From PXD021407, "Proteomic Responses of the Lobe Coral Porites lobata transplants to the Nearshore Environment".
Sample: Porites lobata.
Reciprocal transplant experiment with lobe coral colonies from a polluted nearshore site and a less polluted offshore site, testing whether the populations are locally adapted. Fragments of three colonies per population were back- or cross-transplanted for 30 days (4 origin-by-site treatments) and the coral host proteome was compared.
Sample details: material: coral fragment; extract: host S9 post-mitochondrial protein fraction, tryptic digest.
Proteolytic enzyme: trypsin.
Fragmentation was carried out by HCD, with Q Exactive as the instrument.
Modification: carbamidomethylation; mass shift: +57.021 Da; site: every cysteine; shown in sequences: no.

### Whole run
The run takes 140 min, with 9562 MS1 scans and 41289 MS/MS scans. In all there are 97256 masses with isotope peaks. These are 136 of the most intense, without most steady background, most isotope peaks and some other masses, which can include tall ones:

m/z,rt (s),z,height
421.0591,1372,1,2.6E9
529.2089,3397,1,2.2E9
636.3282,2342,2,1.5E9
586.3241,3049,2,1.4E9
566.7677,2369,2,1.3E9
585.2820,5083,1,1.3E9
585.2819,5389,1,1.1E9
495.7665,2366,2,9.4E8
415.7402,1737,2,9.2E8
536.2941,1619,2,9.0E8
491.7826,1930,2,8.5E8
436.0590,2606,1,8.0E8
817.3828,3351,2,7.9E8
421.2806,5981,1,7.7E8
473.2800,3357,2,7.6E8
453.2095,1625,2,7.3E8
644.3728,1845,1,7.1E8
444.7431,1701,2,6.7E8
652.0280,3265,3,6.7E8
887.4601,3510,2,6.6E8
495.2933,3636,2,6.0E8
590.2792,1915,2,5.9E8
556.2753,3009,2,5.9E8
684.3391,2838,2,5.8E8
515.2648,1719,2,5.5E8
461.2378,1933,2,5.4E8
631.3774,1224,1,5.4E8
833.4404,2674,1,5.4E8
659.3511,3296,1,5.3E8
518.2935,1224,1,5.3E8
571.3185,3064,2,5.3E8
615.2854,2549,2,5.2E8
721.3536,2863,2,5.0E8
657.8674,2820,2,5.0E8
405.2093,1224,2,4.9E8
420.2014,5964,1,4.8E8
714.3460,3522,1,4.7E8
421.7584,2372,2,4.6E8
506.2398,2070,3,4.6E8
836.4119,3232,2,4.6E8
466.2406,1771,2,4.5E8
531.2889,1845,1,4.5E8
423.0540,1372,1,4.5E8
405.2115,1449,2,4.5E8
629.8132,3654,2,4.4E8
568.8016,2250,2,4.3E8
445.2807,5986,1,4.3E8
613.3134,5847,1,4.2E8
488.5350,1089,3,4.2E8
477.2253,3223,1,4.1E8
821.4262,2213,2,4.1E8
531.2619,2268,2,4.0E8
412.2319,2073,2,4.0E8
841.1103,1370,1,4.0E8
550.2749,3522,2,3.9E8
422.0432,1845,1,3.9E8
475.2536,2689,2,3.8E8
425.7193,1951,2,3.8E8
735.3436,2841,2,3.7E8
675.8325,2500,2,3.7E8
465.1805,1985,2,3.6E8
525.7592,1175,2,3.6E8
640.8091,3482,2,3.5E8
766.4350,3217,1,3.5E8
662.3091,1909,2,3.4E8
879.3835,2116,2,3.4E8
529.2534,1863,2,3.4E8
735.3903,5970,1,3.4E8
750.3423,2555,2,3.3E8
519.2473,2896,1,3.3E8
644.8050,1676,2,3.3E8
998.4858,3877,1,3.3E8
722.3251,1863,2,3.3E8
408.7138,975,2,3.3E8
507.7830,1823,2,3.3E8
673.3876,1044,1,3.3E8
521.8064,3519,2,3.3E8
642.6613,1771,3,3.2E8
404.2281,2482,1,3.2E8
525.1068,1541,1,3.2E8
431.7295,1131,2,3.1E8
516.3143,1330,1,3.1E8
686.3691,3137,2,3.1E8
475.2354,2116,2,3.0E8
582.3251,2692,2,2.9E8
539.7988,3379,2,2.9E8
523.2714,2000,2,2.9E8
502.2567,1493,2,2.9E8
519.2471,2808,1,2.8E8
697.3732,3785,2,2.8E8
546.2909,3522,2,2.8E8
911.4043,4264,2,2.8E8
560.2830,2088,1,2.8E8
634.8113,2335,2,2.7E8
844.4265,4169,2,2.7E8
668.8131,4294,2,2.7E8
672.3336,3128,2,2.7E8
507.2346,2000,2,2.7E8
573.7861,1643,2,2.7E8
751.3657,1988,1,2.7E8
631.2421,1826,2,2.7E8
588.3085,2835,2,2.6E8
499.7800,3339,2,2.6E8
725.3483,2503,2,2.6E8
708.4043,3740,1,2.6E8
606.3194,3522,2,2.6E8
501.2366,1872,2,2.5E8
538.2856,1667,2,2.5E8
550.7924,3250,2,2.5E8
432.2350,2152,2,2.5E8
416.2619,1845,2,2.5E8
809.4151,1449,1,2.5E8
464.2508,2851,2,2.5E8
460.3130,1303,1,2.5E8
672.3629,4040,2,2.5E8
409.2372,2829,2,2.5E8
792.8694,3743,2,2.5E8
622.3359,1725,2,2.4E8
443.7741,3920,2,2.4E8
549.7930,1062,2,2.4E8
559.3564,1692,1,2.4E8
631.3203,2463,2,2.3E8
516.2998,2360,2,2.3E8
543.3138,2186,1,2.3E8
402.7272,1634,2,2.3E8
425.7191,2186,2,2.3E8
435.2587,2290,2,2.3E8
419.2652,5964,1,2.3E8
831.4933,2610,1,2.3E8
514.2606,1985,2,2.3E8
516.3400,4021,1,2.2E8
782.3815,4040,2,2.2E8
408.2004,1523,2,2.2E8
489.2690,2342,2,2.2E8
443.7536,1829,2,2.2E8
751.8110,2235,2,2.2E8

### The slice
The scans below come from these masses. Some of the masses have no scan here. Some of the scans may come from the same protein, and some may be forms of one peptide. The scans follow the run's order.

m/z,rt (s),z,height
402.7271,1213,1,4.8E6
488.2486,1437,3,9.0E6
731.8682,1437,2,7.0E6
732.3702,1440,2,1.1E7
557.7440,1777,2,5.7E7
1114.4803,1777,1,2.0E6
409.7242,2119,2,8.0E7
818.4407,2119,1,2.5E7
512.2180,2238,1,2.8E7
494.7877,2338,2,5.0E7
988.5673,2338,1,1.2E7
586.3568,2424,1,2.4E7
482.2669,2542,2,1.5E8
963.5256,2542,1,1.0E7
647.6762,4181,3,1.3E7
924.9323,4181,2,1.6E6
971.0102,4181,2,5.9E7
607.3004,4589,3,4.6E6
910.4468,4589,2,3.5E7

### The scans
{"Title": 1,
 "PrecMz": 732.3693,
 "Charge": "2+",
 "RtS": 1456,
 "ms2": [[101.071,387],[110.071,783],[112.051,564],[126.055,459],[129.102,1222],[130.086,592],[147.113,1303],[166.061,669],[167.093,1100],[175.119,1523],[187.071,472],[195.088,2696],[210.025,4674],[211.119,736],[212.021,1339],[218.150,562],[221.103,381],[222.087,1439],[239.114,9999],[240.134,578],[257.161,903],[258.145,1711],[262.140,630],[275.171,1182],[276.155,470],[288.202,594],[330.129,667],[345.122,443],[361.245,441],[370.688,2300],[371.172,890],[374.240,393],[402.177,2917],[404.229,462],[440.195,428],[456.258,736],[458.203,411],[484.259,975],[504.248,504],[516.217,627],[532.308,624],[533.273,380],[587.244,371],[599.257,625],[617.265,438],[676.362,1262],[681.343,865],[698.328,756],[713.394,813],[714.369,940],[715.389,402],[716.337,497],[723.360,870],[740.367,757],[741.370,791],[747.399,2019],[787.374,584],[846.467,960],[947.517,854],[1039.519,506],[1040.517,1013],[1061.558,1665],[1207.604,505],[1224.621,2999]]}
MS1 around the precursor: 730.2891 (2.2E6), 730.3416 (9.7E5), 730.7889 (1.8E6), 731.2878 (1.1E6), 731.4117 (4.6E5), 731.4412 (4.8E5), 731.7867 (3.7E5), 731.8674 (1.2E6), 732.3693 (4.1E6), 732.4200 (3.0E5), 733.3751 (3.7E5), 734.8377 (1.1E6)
Candidate: THYNTVAGSGTVQK at M+1 (99%)
From: Uncharacterized protein (PLOB_00046126, A0ABN8PNG1)
Assigned peaks: imm. Q (101.071) | imm. H (110.071) | y1-18 (129.102) | y1-17 (130.086) | y1 (147.113) | a2 (211.119) | b2-18 (221.103) | b2 (239.114) | y2-18 (257.161) | y2-17 (258.145) | y2 (275.171) | y3 (374.240) | b3 (402.177) | b4 (516.217) | y5 (532.308) | b5-18 (599.257) | b5 (617.265) | y7 (676.362) | y13^2+ (681.343) | b6-18 (698.328) | b6 (716.337) | parent-17^2+ (723.360) | y8 (747.399) | b7 (787.374) | y9 (846.467) | y10 (947.517) | y11 (1061.558) | y12-17 (1207.604) | y12 (1224.621)

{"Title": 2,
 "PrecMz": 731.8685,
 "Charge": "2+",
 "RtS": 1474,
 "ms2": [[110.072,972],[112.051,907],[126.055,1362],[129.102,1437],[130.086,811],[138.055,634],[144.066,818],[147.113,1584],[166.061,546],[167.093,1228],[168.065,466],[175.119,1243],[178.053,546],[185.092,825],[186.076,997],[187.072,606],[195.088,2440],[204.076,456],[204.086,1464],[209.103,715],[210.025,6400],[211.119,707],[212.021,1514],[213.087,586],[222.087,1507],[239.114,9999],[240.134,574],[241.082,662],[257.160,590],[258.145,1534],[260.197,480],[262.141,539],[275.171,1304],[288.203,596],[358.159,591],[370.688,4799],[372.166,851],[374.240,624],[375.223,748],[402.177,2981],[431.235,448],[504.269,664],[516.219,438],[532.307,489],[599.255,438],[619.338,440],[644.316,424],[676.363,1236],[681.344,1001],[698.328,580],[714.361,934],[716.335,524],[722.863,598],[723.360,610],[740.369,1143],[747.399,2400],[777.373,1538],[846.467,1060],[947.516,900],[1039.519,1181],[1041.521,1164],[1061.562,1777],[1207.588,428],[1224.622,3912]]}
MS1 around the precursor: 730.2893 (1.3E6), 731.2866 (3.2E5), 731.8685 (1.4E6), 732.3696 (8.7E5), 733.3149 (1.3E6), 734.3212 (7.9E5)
Candidate: THYNTVAGSGTVQK (99%)
From: Uncharacterized protein (PLOB_00046126, A0ABN8PNG1)
Assigned peaks: imm. H (110.072) | y1-18 (129.102) | y1-17 (130.086) | y1 (147.113) | a2 (211.119) | b2 (239.114) | y2-18 (257.160) | y2-17 (258.145) | y2 (275.171) | y3 (374.240) | b3 (402.177) | b4 (516.219) | y5 (532.307) | b5-18 (599.255) | y6 (619.338) | y7 (676.363) | y13^2+ (681.344) | b6-18 (698.328) | b6 (716.335) | parent-18^2+ (722.863) | parent-17^2+ (723.360) | y8 (747.399) | y9 (846.467) | y10 (947.516) | y11 (1061.562) | y12-17 (1207.588) | y12 (1224.622)

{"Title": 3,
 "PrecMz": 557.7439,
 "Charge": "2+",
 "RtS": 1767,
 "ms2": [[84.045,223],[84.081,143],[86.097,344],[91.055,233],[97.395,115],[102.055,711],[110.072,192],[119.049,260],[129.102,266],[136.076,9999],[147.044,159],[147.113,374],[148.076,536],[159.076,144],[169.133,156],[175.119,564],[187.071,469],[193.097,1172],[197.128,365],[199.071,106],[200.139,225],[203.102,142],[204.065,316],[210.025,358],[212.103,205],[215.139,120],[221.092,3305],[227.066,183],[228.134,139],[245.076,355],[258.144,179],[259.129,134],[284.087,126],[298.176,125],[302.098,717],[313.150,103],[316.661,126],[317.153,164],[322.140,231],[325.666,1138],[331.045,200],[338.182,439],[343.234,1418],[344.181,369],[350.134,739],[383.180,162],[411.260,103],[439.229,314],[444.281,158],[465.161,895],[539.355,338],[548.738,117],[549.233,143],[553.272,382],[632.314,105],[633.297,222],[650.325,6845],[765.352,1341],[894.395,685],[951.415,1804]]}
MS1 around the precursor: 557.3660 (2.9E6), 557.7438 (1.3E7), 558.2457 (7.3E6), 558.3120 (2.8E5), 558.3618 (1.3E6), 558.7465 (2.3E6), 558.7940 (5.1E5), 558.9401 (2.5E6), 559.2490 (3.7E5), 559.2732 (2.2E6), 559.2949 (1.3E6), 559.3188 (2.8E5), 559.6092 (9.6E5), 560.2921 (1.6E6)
Candidate: YGEDPNTYR (99%)
From: Uncharacterized protein (PLOB_00046126, A0ABN8PNG1)
Assigned peaks: imm. E-18 (84.045) | imm. E (102.055) | imm. Y (136.076) | GE-28 internal (159.076) | y1 (175.119) | GE internal (187.071) | a2 (193.097) | PN internal (212.103) | b2 (221.092) | ED-18 internal (227.066) | ED internal (245.076) | GED-18 internal (284.087) | GED internal (302.098) | PNT internal (313.150) | y5-18^2+ (316.661) | y5-17^2+ (317.153) | a3 (322.140) | y5^2+ (325.666) | y2 (338.182) | b3 (350.134) | y6^2+ (383.180) | y3 (439.229) | b4 (465.161) | parent-18^2+ (548.738) | parent-17^2+ (549.233) | y4 (553.272) | y5-18 (632.314) | y5-17 (633.297) | y5 (650.325) | y6 (765.352) | y7 (894.395) | y8 (951.415)

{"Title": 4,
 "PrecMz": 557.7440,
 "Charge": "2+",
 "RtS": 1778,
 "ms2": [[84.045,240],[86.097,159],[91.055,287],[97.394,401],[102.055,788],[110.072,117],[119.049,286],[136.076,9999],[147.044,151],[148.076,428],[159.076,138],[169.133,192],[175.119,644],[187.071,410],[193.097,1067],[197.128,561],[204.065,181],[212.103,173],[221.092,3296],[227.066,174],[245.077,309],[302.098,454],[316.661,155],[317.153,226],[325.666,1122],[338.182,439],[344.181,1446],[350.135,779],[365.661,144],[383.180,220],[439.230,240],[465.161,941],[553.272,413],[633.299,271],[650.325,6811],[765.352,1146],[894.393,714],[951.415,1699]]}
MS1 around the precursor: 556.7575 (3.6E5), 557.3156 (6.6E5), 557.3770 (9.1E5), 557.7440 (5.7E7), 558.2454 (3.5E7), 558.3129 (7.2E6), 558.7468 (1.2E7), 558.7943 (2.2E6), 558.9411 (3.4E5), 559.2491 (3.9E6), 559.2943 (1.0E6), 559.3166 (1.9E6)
Same precursor as scan 3 and at about the same time. The peaks in common include that scan's y3, y4, y5, y5^2+, y6, y6^2+, y7 and y8.
Candidate: YGEDPNTYR (99%)
From: Uncharacterized protein (PLOB_00046126, A0ABN8PNG1)
Assigned peaks: imm. E-18 (84.045) | imm. E (102.055) | imm. Y (136.076) | GE-28 internal (159.076) | y1 (175.119) | GE internal (187.071) | a2 (193.097) | PN internal (212.103) | b2 (221.092) | ED-18 internal (227.066) | ED internal (245.077) | GED internal (302.098) | y5-18^2+ (316.661) | y5-17^2+ (317.153) | y5^2+ (325.666) | y2 (338.182) | b3 (350.135) | y6^2+ (383.180) | y3 (439.230) | b4 (465.161) | y4 (553.272) | y5-17 (633.299) | y5 (650.325) | y6 (765.352) | y7 (894.393) | y8 (951.415)

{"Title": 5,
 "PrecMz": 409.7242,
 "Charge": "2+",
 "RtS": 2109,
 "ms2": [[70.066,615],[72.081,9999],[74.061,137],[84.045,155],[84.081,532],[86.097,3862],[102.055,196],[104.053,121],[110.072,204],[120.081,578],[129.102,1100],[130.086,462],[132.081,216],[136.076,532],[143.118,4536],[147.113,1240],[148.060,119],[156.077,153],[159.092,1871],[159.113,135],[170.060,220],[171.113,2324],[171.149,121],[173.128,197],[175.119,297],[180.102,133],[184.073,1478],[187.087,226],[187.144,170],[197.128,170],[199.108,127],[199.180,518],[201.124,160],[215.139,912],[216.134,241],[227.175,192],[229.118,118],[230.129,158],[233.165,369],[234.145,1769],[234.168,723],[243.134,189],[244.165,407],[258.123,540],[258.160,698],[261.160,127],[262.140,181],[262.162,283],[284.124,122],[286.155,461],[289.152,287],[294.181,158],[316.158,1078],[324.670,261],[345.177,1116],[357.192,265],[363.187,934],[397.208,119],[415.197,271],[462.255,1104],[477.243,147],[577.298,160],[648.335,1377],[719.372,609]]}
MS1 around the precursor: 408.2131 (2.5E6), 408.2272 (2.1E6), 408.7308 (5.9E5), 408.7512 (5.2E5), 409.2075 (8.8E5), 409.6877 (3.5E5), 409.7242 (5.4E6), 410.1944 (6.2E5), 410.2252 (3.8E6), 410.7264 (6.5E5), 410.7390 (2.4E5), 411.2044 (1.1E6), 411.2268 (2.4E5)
Candidate: VAWVESK (99%)
From: Uncharacterized protein (PLOB_00046126, A0ABN8PNG1)
Assigned peaks: imm. V (72.081) | imm. E-18 (84.045) | imm. K-17 (84.081) | imm. E (102.055) | y1-18 (129.102) | y1-17 (130.086) | a2 (143.118) | y1 (147.113) | imm. W (159.092) | b2 (171.113) | VE-28 internal (201.124) | y2-18 (216.134) | VE internal (229.118) | AW-28 internal (230.129) | y2 (234.145) | AW internal (258.123) | WV-28 internal (258.160) | WV internal (286.155) | y5-17^2+ (316.158) | y5^2+ (324.670) | y3-18 (345.177) | b3 (357.192) | y3 (363.187) | WVE internal (415.197) | y4 (462.255) | y5 (648.335) | y6 (719.372)

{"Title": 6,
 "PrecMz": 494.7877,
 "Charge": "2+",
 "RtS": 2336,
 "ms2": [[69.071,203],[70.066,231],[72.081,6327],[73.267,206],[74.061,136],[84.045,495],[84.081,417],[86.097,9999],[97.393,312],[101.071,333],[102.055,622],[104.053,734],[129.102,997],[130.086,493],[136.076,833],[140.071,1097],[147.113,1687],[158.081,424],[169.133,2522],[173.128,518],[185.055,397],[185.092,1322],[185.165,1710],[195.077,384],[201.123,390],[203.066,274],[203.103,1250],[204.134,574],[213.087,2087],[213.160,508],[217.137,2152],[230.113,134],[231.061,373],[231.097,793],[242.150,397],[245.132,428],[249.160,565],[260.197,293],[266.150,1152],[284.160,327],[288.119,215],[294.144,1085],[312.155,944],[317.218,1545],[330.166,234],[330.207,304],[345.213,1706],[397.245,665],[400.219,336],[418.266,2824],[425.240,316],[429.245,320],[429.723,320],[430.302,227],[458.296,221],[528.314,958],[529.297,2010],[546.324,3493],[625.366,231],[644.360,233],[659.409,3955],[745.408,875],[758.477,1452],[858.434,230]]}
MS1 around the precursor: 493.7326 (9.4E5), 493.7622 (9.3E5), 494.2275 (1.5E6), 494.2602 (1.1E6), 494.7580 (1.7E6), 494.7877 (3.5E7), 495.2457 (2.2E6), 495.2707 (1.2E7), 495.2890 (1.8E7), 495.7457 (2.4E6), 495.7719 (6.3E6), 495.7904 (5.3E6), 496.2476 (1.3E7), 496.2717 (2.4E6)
Candidate: ETVIQTGLK (99%)
From: Uncharacterized protein (PLOB_00046126, A0ABN8PNG1)
Assigned peaks: imm. V (72.081) | imm. T (74.061) | imm. E-18 (84.045) | imm. K-17 (84.081) | imm. L/I (86.097) | imm. Q (101.071) | a1 (102.055) | y1-18 (129.102) | y1-17 (130.086) | y1 (147.113) | VI-28 internal (185.165) | y4-17^2+ (201.123) | a2 (203.103) | b2-18 (213.087) | VI internal (213.160) | QT internal (230.113) | b2 (231.097) | IQ internal (242.150) | y2 (260.197) | b3-18 (312.155) | y3 (317.218) | b3 (330.166) | y6^2+ (330.207) | IQTG internal (400.219) | y4 (418.266) | b4-18 (425.240) | y5-18 (528.314) | y5-17 (529.297) | y5 (546.324) | y6 (659.409) | y7 (758.477)

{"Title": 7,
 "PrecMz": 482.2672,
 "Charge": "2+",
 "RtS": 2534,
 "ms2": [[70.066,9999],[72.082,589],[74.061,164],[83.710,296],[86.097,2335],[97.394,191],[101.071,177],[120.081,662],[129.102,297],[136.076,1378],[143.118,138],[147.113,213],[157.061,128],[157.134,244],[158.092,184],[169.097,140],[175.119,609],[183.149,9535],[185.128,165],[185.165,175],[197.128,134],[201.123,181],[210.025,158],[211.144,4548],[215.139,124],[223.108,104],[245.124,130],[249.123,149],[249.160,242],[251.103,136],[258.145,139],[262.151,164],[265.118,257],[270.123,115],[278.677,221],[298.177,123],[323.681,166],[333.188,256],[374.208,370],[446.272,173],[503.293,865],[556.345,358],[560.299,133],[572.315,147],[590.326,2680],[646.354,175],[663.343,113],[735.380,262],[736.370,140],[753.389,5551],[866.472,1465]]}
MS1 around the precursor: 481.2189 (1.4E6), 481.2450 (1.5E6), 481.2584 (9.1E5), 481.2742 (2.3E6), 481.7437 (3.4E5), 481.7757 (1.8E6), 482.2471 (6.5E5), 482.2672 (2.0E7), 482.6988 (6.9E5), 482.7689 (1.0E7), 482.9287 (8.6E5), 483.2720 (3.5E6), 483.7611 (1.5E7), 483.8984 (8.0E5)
Candidate: PLYSGLASR (99%)
From: Uncharacterized protein (PLOB_00046126, A0ABN8PNG1)
Assigned peaks: imm. P (70.066) | imm. L/I (86.097) | imm. Y (136.076) | LA-28 internal (157.134) | y1-17 (158.092) | y1 (175.119) | a2 (183.149) | LA internal (185.128) | b2 (211.144) | YS-28 internal (223.108) | y2-17 (245.124) | YS internal (251.103) | SGL internal (258.145) | y2 (262.151) | y3 (333.188) | b3 (374.208) | y4 (446.272) | y5 (503.293) | y6-18 (572.315) | y6 (590.326) | y7-18 (735.380) | y7 (753.389) | y8 (866.472)

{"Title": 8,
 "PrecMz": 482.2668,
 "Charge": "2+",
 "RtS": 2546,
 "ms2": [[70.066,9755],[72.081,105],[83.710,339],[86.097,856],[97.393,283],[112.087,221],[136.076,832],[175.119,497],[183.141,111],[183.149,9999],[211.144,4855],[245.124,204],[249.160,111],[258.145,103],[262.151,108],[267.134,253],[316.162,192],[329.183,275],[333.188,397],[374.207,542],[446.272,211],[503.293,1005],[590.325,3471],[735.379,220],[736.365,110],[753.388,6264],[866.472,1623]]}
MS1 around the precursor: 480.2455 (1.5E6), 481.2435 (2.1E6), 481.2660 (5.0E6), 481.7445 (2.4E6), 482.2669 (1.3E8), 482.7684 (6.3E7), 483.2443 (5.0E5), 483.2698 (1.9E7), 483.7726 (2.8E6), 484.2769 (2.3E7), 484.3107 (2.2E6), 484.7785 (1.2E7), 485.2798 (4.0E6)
The same precursor as scan 7 and at about the same time. Shared peaks include scan 7's y1, y2, y3, y4, y5, y6, y7 and y8.
Candidate: PLYSGLASR (99%)
From: Uncharacterized protein (PLOB_00046126, A0ABN8PNG1)
Assigned peaks: imm. P (70.066) | imm. L/I (86.097) | imm. R-17 (112.087) | imm. Y (136.076) | y1 (175.119) | a2 (183.149) | b2 (211.144) | y2-17 (245.124) | SGL internal (258.145) | y2 (262.151) | y3-17 (316.162) | SGLA internal (329.183) | y3 (333.188) | b3 (374.207) | y4 (446.272) | y5 (503.293) | y6 (590.325) | y7-18 (735.379) | y7-17 (736.365) | y7 (753.388) | y8 (866.472)

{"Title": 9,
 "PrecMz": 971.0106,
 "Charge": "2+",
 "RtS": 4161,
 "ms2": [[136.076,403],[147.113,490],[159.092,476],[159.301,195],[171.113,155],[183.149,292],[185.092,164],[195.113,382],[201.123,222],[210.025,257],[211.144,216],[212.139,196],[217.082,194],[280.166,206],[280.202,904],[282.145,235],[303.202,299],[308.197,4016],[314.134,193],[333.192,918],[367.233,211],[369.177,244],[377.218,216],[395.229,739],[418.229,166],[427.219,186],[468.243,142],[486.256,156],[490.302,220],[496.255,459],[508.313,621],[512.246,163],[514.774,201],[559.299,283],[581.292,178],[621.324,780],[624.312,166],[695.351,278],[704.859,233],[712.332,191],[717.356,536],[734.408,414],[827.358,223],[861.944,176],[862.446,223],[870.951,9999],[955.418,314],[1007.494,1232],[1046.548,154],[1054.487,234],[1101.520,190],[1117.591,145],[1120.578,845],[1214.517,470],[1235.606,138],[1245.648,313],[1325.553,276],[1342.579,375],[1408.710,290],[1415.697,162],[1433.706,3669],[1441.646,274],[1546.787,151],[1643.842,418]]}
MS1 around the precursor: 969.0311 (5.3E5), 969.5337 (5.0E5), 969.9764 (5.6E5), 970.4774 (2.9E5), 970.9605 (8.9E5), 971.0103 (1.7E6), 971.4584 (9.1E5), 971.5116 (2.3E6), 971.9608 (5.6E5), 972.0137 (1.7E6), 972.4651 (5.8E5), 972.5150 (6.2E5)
Candidate: LSPPIPTDLPSQAQYWK (99%)
From: Uncharacterized protein (PLOB_00046126, A0ABN8PNG1)
Assigned peaks: imm. Y (136.076) | y1 (147.113) | imm. W (159.092) | PI-28 internal (183.149) | SP internal (185.092) | PP internal (195.113) | b2 (201.123) | PI internal (211.144) | TD internal (217.082) | b3-18 (280.166) | SPP internal (282.145) | PPI internal (308.197) | PTD internal (314.134) | y2 (333.192) | a4 (367.233) | b4-18 (377.218) | b4 (395.229) | IPTD internal (427.219) | b5-18 (490.302) | y3 (496.255) | b5 (508.313) | PSQAQ internal (512.246) | PPIPTD internal (621.324) | y4 (624.312) | y5 (695.351) | y12^2+ (717.356) | y15-18^2+ (861.944) | y15-18^2+ M+1 (862.446) | y15^2+ (870.951) | y8 (1007.494) | y9 (1120.578) | y10 (1235.606) | y12-18 (1415.697) | y12 (1433.706) | y13 (1546.787) | y14 (1643.842)

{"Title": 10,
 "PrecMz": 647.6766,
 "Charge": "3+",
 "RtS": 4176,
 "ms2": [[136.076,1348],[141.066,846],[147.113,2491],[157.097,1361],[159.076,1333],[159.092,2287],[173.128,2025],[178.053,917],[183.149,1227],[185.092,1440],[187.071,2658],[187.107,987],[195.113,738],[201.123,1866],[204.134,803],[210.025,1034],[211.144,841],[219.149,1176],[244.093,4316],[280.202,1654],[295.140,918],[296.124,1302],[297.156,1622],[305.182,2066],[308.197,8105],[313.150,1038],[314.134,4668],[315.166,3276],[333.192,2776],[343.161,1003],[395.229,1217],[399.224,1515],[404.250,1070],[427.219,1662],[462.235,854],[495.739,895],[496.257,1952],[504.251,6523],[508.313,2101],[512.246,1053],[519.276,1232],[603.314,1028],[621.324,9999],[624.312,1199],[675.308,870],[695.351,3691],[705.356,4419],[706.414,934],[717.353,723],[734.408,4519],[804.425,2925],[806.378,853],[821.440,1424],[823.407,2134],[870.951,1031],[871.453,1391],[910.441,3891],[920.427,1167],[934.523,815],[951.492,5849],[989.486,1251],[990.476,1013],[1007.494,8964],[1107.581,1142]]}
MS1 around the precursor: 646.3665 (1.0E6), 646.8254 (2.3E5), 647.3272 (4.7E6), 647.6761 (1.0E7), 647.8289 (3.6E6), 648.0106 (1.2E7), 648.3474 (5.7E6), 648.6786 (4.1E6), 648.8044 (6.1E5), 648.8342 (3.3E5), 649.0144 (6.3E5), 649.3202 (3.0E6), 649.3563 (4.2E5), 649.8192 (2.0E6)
Same neutral mass as scan 9, at another charge and at about the same time. Shared peaks include that scan's y1, y2, y3, y4, y5, y8, y12^2+ and y15^2+.
Candidate: LSPPIPTDLPSQAQYWK (99%)
From: Uncharacterized protein (PLOB_00046126, A0ABN8PNG1)
Assigned peaks: imm. Y (136.076) | y1 (147.113) | imm. W (159.092) | a2 (173.128) | b2 (201.123) | PSQ-18 internal (295.140) | PTD-18 internal (296.124) | PPI internal (308.197) | PSQ internal (313.150) | PTD internal (314.134) | y2 (333.192) | b4 (395.229) | IPTD internal (427.219) | y8-17^2+ (495.739) | y3 (496.257) | y8^2+ (504.251) | b5 (508.313) | PSQAQ internal (512.246) | PPIPTD internal (621.324) | y4 (624.312) | PSQAQY internal (675.308) | y5 (695.351) | b7 (706.414) | y12^2+ (717.353) | y6-17 (806.378) | b8 (821.440) | y6 (823.407) | y15^2+ (870.951) | y15^2+ M+1 (871.453) | y7 (910.441) | b9 (934.523) | y8-18 (989.486) | y8-17 (990.476) | y8 (1007.494)

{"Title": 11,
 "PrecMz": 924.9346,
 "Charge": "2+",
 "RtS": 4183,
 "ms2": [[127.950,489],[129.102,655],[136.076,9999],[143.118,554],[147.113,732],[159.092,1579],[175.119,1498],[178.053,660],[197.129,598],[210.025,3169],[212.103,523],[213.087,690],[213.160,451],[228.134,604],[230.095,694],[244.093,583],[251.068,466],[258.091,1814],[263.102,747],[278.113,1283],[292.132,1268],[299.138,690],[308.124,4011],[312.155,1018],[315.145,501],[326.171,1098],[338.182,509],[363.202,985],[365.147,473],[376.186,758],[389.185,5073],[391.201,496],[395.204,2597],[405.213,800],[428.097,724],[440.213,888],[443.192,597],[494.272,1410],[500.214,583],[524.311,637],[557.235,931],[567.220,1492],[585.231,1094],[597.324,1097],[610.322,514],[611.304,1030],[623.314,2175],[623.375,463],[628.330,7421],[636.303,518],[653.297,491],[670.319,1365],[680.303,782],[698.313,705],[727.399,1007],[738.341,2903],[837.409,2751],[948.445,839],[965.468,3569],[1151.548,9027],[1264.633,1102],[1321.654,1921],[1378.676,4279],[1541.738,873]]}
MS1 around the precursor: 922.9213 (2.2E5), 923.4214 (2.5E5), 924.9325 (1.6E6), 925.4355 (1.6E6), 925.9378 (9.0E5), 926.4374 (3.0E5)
Candidate: SGYYGGIWQVDEVGYR (99%)
From: Uncharacterized protein (PLOB_00046126, A0ABN8PNG1)
Assigned peaks: imm. Y (136.076) | imm. W (159.092) | y1 (175.119) | QV internal (228.134) | YGG internal (278.113) | b3 (308.124) | WQ internal (315.145) | y2 (338.182) | y3 (395.204) | y4 (494.272) | a6 (557.235) | b6-18 (567.220) | b6 (585.231) | y5 (623.314) | a7 (670.319) | b7-18 (680.303) | b7 (698.313) | y6 (738.341) | y7 (837.409) | y8-17 (948.445) | y8 (965.468) | y9 (1151.548) | y10 (1264.633) | y11 (1321.654) | y12 (1378.676) | y13 (1541.738)

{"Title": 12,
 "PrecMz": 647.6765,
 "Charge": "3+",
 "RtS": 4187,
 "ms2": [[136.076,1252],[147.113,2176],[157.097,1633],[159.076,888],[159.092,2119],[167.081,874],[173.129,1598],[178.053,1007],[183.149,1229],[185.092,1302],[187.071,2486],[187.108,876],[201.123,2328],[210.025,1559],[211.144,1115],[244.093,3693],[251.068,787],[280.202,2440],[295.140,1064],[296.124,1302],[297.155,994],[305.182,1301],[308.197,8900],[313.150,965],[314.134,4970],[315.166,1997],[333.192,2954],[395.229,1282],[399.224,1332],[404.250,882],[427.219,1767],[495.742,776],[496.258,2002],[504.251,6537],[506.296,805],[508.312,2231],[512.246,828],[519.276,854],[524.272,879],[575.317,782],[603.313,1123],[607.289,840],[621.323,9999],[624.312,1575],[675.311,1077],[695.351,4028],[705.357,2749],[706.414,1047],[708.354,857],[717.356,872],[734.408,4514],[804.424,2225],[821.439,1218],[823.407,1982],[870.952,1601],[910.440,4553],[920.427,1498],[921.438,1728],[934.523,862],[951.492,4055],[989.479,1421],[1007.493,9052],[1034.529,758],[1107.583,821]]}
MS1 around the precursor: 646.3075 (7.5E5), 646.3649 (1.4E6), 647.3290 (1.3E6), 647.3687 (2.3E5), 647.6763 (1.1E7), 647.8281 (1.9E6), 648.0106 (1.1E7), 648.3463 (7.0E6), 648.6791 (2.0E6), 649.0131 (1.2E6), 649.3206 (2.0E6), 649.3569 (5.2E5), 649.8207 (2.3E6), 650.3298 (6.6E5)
Same precursor as scan 10 and at about the same time. Shared peaks include scan 10's y4, y5, y6, y7, y8, y8^2+, y12^2+ and y15^2+.
Candidate: LSPPIPTDLPSQAQYWK (99%)
From: Uncharacterized protein (PLOB_00046126, A0ABN8PNG1)
Assigned peaks: imm. Y (136.076) | y1 (147.113) | SP-28 internal (157.097) | imm. W (159.092) | SP-18 internal (167.081) | a2 (173.129) | PI-28 internal (183.149) | SP internal (185.092) | b2 (201.123) | PI internal (211.144) | PSQ-18 internal (295.140) | PTD-18 internal (296.124) | PPI internal (308.197) | PSQ internal (313.150) | PTD internal (314.134) | y2 (333.192) | b4 (395.229) | IPTD internal (427.219) | y8-17^2+ (495.742) | y3 (496.258) | y8^2+ (504.251) | PPIPT internal (506.296) | b5 (508.312) | PSQAQ internal (512.246) | PIPTD internal (524.272) | y4-17 (607.289) | PPIPTD internal (621.323) | y4 (624.312) | PSQAQY internal (675.311) | y5 (695.351) | b7 (706.414) | y12-18^2+ (708.354) | y12^2+ (717.356) | b8 (821.439) | y6 (823.407) | y15^2+ (870.952) | y7 (910.440) | b9 (934.523) | y8-18 (989.479) | y8 (1007.493)

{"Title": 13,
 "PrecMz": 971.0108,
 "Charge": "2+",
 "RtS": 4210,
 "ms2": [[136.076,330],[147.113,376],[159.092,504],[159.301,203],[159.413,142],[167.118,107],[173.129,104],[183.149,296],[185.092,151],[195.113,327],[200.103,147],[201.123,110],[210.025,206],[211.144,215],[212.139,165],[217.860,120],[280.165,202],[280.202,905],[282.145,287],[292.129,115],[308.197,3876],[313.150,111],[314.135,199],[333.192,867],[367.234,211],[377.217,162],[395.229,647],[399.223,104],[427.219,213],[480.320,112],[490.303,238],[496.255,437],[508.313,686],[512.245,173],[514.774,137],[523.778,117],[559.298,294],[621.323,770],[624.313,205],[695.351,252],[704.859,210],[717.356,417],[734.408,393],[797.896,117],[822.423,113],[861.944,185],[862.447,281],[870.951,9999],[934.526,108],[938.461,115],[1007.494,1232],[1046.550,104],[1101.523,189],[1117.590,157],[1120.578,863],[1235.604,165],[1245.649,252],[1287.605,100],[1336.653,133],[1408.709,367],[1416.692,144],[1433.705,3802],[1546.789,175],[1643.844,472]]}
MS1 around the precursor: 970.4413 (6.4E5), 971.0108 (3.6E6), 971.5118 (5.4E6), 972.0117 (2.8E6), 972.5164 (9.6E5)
The same precursor as scan 9. Shared peaks include that scan's y8, y9, y10, y12, y12^2+, y13, y14 and y15^2+.
Candidate: LSPPIPTDLPSQAQYWK (99%)
From: Uncharacterized protein (PLOB_00046126, A0ABN8PNG1)
Assigned peaks: imm. Y (136.076) | y1 (147.113) | imm. W (159.092) | PP-28 internal (167.118) | a2 (173.129) | PI-28 internal (183.149) | SP internal (185.092) | PP internal (195.113) | QA internal (200.103) | b2 (201.123) | PI internal (211.144) | b3-18 (280.165) | SPP internal (282.145) | QY internal (292.129) | PPI internal (308.197) | PSQ internal (313.150) | PTD internal (314.135) | y2 (333.192) | a4 (367.234) | b4-18 (377.217) | b4 (395.229) | IPTD internal (427.219) | a5 (480.320) | b5-18 (490.303) | y3 (496.255) | b5 (508.313) | PSQAQ internal (512.245) | PPIPTD internal (621.323) | y4 (624.313) | y5 (695.351) | y12^2+ (717.356) | y14^2+ (822.423) | y15-18^2+ (861.944) | y15-18^2+ M+1 (862.447) | y15^2+ (870.951) | b9 (934.526) | y8 (1007.494) | y9 (1120.578) | y10 (1235.604) | y11 (1336.653) | y12 (1433.705) | y13 (1546.789) | y14 (1643.844)

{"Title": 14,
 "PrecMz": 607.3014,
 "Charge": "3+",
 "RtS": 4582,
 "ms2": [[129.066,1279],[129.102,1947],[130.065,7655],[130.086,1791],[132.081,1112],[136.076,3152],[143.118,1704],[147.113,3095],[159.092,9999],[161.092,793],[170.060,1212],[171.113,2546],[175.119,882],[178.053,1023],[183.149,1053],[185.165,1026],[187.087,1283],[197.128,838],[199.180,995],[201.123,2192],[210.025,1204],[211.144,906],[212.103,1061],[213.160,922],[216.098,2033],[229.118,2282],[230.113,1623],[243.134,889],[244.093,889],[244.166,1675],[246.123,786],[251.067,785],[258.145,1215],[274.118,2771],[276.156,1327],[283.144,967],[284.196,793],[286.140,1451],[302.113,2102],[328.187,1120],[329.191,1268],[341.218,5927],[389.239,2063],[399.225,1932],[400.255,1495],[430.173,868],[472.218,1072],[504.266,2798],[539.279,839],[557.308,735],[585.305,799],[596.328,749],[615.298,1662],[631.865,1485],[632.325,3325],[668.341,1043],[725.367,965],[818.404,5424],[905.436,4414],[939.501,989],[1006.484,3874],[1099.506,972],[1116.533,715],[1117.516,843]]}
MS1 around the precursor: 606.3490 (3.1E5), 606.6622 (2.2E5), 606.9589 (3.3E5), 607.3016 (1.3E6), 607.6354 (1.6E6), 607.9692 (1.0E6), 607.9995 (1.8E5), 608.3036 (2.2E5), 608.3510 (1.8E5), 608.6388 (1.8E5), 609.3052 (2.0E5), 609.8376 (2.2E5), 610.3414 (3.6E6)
Candidate: LGIDWTQTSWQDLEK (99%)
From: Uncharacterized protein (PLOB_00046126, A0ABN8PNG1)
Assigned peaks: y1-18 (129.102) | y1-17 (130.086) | a2 (143.118) | y1 (147.113) | imm. W (159.092) | b2 (171.113) | ID-28 internal (201.123) | TQ-18 internal (212.103) | QD-28 internal (216.098) | ID internal (229.118) | TQ internal (230.113) | LE internal (243.134) | QD internal (244.093) | SW-28 internal (246.123) | y2-18 (258.145) | SW internal (274.118) | y2 (276.156) | b3 (284.196) | GID internal (286.140) | DW internal (302.113) | y3 (389.239) | b4 (399.225) | WQD internal (430.173) | GIDW internal (472.218) | y4 (504.266) | a5 (557.308) | b5 (585.305) | y5-17 (615.298) | y5 (632.325) | b6-18 (668.341) | y6 (818.404) | y7 (905.436) | y8 (1006.484) | y9-18 (1116.533) | y9-17 (1117.516)

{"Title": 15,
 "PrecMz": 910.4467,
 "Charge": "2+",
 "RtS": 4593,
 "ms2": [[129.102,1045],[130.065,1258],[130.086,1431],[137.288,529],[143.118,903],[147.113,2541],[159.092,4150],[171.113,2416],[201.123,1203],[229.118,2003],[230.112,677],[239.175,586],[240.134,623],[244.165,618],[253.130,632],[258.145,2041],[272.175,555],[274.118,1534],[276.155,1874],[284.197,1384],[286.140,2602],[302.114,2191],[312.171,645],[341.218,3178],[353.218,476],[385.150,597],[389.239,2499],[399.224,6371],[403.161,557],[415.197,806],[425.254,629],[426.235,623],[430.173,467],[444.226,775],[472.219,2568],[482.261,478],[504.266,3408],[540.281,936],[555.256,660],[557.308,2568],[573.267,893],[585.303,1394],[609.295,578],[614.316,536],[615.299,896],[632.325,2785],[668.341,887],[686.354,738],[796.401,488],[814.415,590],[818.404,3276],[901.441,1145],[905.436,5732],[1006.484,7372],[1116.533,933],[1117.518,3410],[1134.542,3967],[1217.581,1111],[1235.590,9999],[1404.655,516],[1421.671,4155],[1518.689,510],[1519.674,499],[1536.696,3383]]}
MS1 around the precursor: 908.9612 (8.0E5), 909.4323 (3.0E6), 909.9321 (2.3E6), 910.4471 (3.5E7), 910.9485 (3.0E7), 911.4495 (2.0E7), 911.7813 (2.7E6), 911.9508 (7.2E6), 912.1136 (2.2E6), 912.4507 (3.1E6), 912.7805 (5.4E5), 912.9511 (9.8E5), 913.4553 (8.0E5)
The same neutral mass as scan 14, at another charge and at about the same time. Recurring here: that scan's y1, y2, y3, y4, y5, y6, y7 and y8.
Candidate: LGIDWTQTSWQDLEK (99%)
From: Uncharacterized protein (PLOB_00046126, A0ABN8PNG1)
Assigned peaks: y1-18 (129.102) | y1-17 (130.086) | a2 (143.118) | y1 (147.113) | imm. W (159.092) | b2 (171.113) | ID-28 internal (201.123) | ID internal (229.118) | TQ internal (230.112) | y2-18 (258.145) | SW internal (274.118) | y2 (276.155) | b3 (284.197) | GID internal (286.140) | DW internal (302.114) | DWT-18 internal (385.150) | y3 (389.239) | b4 (399.224) | DWT internal (403.161) | IDW internal (415.197) | WQD internal (430.173) | GIDW internal (472.219) | y4 (504.266) | a5 (557.308) | b5 (585.303) | y10-18^2+ (609.295) | y5-18 (614.316) | y5-17 (615.299) | y5 (632.325) | b6-18 (668.341) | b6 (686.354) | b7-18 (796.401) | b7 (814.415) | y6 (818.404) | parent-18^2+ (901.441) | y7 (905.436) | y8 (1006.484) | y9-18 (1116.533) | y9-17 (1117.518) | y9 (1134.542) | y10-18 (1217.581) | y10 (1235.590) | y11-17 (1404.655) | y11 (1421.671) | y12-18 (1518.689) | y12-17 (1519.674) | y12 (1536.696)

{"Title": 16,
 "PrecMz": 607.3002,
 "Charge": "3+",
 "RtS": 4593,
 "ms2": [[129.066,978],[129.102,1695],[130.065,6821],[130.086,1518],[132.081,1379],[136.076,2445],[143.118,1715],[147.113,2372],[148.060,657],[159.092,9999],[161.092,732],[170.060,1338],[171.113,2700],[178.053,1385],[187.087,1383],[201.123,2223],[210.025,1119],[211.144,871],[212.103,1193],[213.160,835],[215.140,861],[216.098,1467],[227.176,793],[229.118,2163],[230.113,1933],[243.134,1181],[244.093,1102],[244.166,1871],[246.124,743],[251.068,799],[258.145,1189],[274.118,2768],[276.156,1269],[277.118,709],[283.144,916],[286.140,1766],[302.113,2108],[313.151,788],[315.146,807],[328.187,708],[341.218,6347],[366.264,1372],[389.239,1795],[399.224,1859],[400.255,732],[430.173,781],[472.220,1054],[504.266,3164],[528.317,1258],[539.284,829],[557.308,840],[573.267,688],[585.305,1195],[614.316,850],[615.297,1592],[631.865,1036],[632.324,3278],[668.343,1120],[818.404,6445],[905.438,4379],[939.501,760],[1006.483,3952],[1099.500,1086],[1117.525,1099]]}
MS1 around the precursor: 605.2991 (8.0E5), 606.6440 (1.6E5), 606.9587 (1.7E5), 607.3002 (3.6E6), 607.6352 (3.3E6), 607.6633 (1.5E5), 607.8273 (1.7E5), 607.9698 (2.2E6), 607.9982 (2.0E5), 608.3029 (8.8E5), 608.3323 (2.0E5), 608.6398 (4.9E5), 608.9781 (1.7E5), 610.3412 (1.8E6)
Same neutral mass as scan 15, in a different charge state and at about the same time. Shared peaks include scan 15's y1, y2, y3, y4, y5, y6, y7 and y8.
Candidate: LGIDWTQTSWQDLEK (99%)
From: Uncharacterized protein (PLOB_00046126, A0ABN8PNG1)
Assigned peaks: y1-18 (129.102) | y1-17 (130.086) | a2 (143.118) | y1 (147.113) | imm. W (159.092) | b2 (171.113) | ID-28 internal (201.123) | TQ-18 internal (212.103) | LE-28 internal (215.140) | QD-28 internal (216.098) | ID internal (229.118) | TQ internal (230.113) | LE internal (243.134) | QD internal (244.093) | SW-28 internal (246.124) | y2-18 (258.145) | SW internal (274.118) | y2 (276.156) | GID internal (286.140) | DW internal (302.113) | WQ internal (315.146) | y3 (389.239) | b4 (399.224) | WQD internal (430.173) | GIDW internal (472.220) | y4 (504.266) | a5 (557.308) | b5 (585.305) | y5-18 (614.316) | y5-17 (615.297) | y5 (632.324) | b6-18 (668.343) | y6 (818.404) | y7 (905.438) | y8 (1006.483) | y9-17 (1117.525)

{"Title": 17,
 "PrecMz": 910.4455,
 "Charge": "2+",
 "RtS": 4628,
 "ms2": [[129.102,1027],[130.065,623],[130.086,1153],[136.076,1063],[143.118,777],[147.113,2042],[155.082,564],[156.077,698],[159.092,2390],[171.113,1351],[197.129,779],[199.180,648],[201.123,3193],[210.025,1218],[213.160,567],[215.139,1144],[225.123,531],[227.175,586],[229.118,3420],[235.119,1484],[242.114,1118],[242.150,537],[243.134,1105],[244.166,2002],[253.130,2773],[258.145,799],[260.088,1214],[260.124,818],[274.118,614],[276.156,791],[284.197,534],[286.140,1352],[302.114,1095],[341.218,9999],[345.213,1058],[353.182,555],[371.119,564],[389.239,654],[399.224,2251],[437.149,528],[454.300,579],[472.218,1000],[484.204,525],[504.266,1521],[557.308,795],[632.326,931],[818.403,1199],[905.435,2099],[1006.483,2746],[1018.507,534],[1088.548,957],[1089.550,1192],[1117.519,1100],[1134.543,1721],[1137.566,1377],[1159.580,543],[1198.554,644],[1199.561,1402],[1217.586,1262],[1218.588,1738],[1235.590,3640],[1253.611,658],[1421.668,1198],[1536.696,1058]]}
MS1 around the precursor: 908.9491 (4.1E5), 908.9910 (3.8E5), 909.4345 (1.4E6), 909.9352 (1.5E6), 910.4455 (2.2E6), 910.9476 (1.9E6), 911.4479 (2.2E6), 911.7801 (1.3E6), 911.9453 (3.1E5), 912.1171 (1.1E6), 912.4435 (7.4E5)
The same neutral mass as scan 16, in a different charge state. The peaks in common include scan 16's y1, y2, y3, y4, y5, y6, y7 and y8.
Candidate: LGIDWTQTSWQDLEK (99%)
From: Uncharacterized protein (PLOB_00046126, A0ABN8PNG1)
Assigned peaks: y1-18 (129.102) | y1-17 (130.086) | a2 (143.118) | y1 (147.113) | imm. W (159.092) | b2 (171.113) | y2-18 (258.145) | y2 (276.156) | b3 (284.197) | GID internal (286.140) | y3 (389.239) | b4 (399.224) | GIDW internal (472.218) | y4 (504.266) | y5 (632.326) | y6 (818.403) | y7 (905.435) | y8 (1006.483) | y9-17 (1117.519) | y9 (1134.543) | y10-18 (1217.586) | y10-18 M+1 (1218.588) | y10 (1235.590) | y11 (1421.668) | y12 (1536.696)

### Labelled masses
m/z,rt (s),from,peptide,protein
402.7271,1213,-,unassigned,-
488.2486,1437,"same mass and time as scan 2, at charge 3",THYNTVAGSGTVQK,Uncharacterized protein (A0ABN8PNG1)
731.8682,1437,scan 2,THYNTVAGSGTVQK,Uncharacterized protein (A0ABN8PNG1)
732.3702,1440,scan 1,THYNTVAGSGTVQK at M+1,Uncharacterized protein (A0ABN8PNG1)
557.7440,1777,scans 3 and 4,YGEDPNTYR,Uncharacterized protein (A0ABN8PNG1)
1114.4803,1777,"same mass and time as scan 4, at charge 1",YGEDPNTYR,Uncharacterized protein (A0ABN8PNG1)
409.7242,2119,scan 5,VAWVESK,Uncharacterized protein (A0ABN8PNG1)
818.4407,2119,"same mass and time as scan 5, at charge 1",VAWVESK,Uncharacterized protein (A0ABN8PNG1)
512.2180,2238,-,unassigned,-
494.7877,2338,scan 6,ETVIQTGLK,Uncharacterized protein (A0ABN8PNG1)
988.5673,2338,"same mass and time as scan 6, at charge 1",ETVIQTGLK,Uncharacterized protein (A0ABN8PNG1)
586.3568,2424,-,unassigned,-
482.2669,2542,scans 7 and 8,PLYSGLASR,Uncharacterized protein (A0ABN8PNG1)
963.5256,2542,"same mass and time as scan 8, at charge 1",PLYSGLASR,Uncharacterized protein (A0ABN8PNG1)
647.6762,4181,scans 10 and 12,LSPPIPTDLPSQAQYWK,Uncharacterized protein (A0ABN8PNG1)
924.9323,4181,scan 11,SGYYGGIWQVDEVGYR,Uncharacterized protein (A0ABN8PNG1)
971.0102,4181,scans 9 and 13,LSPPIPTDLPSQAQYWK,Uncharacterized protein (A0ABN8PNG1)
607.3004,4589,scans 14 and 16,LGIDWTQTSWQDLEK,Uncharacterized protein (A0ABN8PNG1)
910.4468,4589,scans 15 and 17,LGIDWTQTSWQDLEK,Uncharacterized protein (A0ABN8PNG1)

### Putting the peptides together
- Scans 1, 2, 3, 4, 5, 6, 7, 8, 9, 10, 11, 12, 13, 14, 15, 16 and 17: 8 peptides of Uncharacterized protein (PLOB_00046126, A0ABN8PNG1). These scans cover residues 36-76, 86-109 and 115-145 of its 158 residues.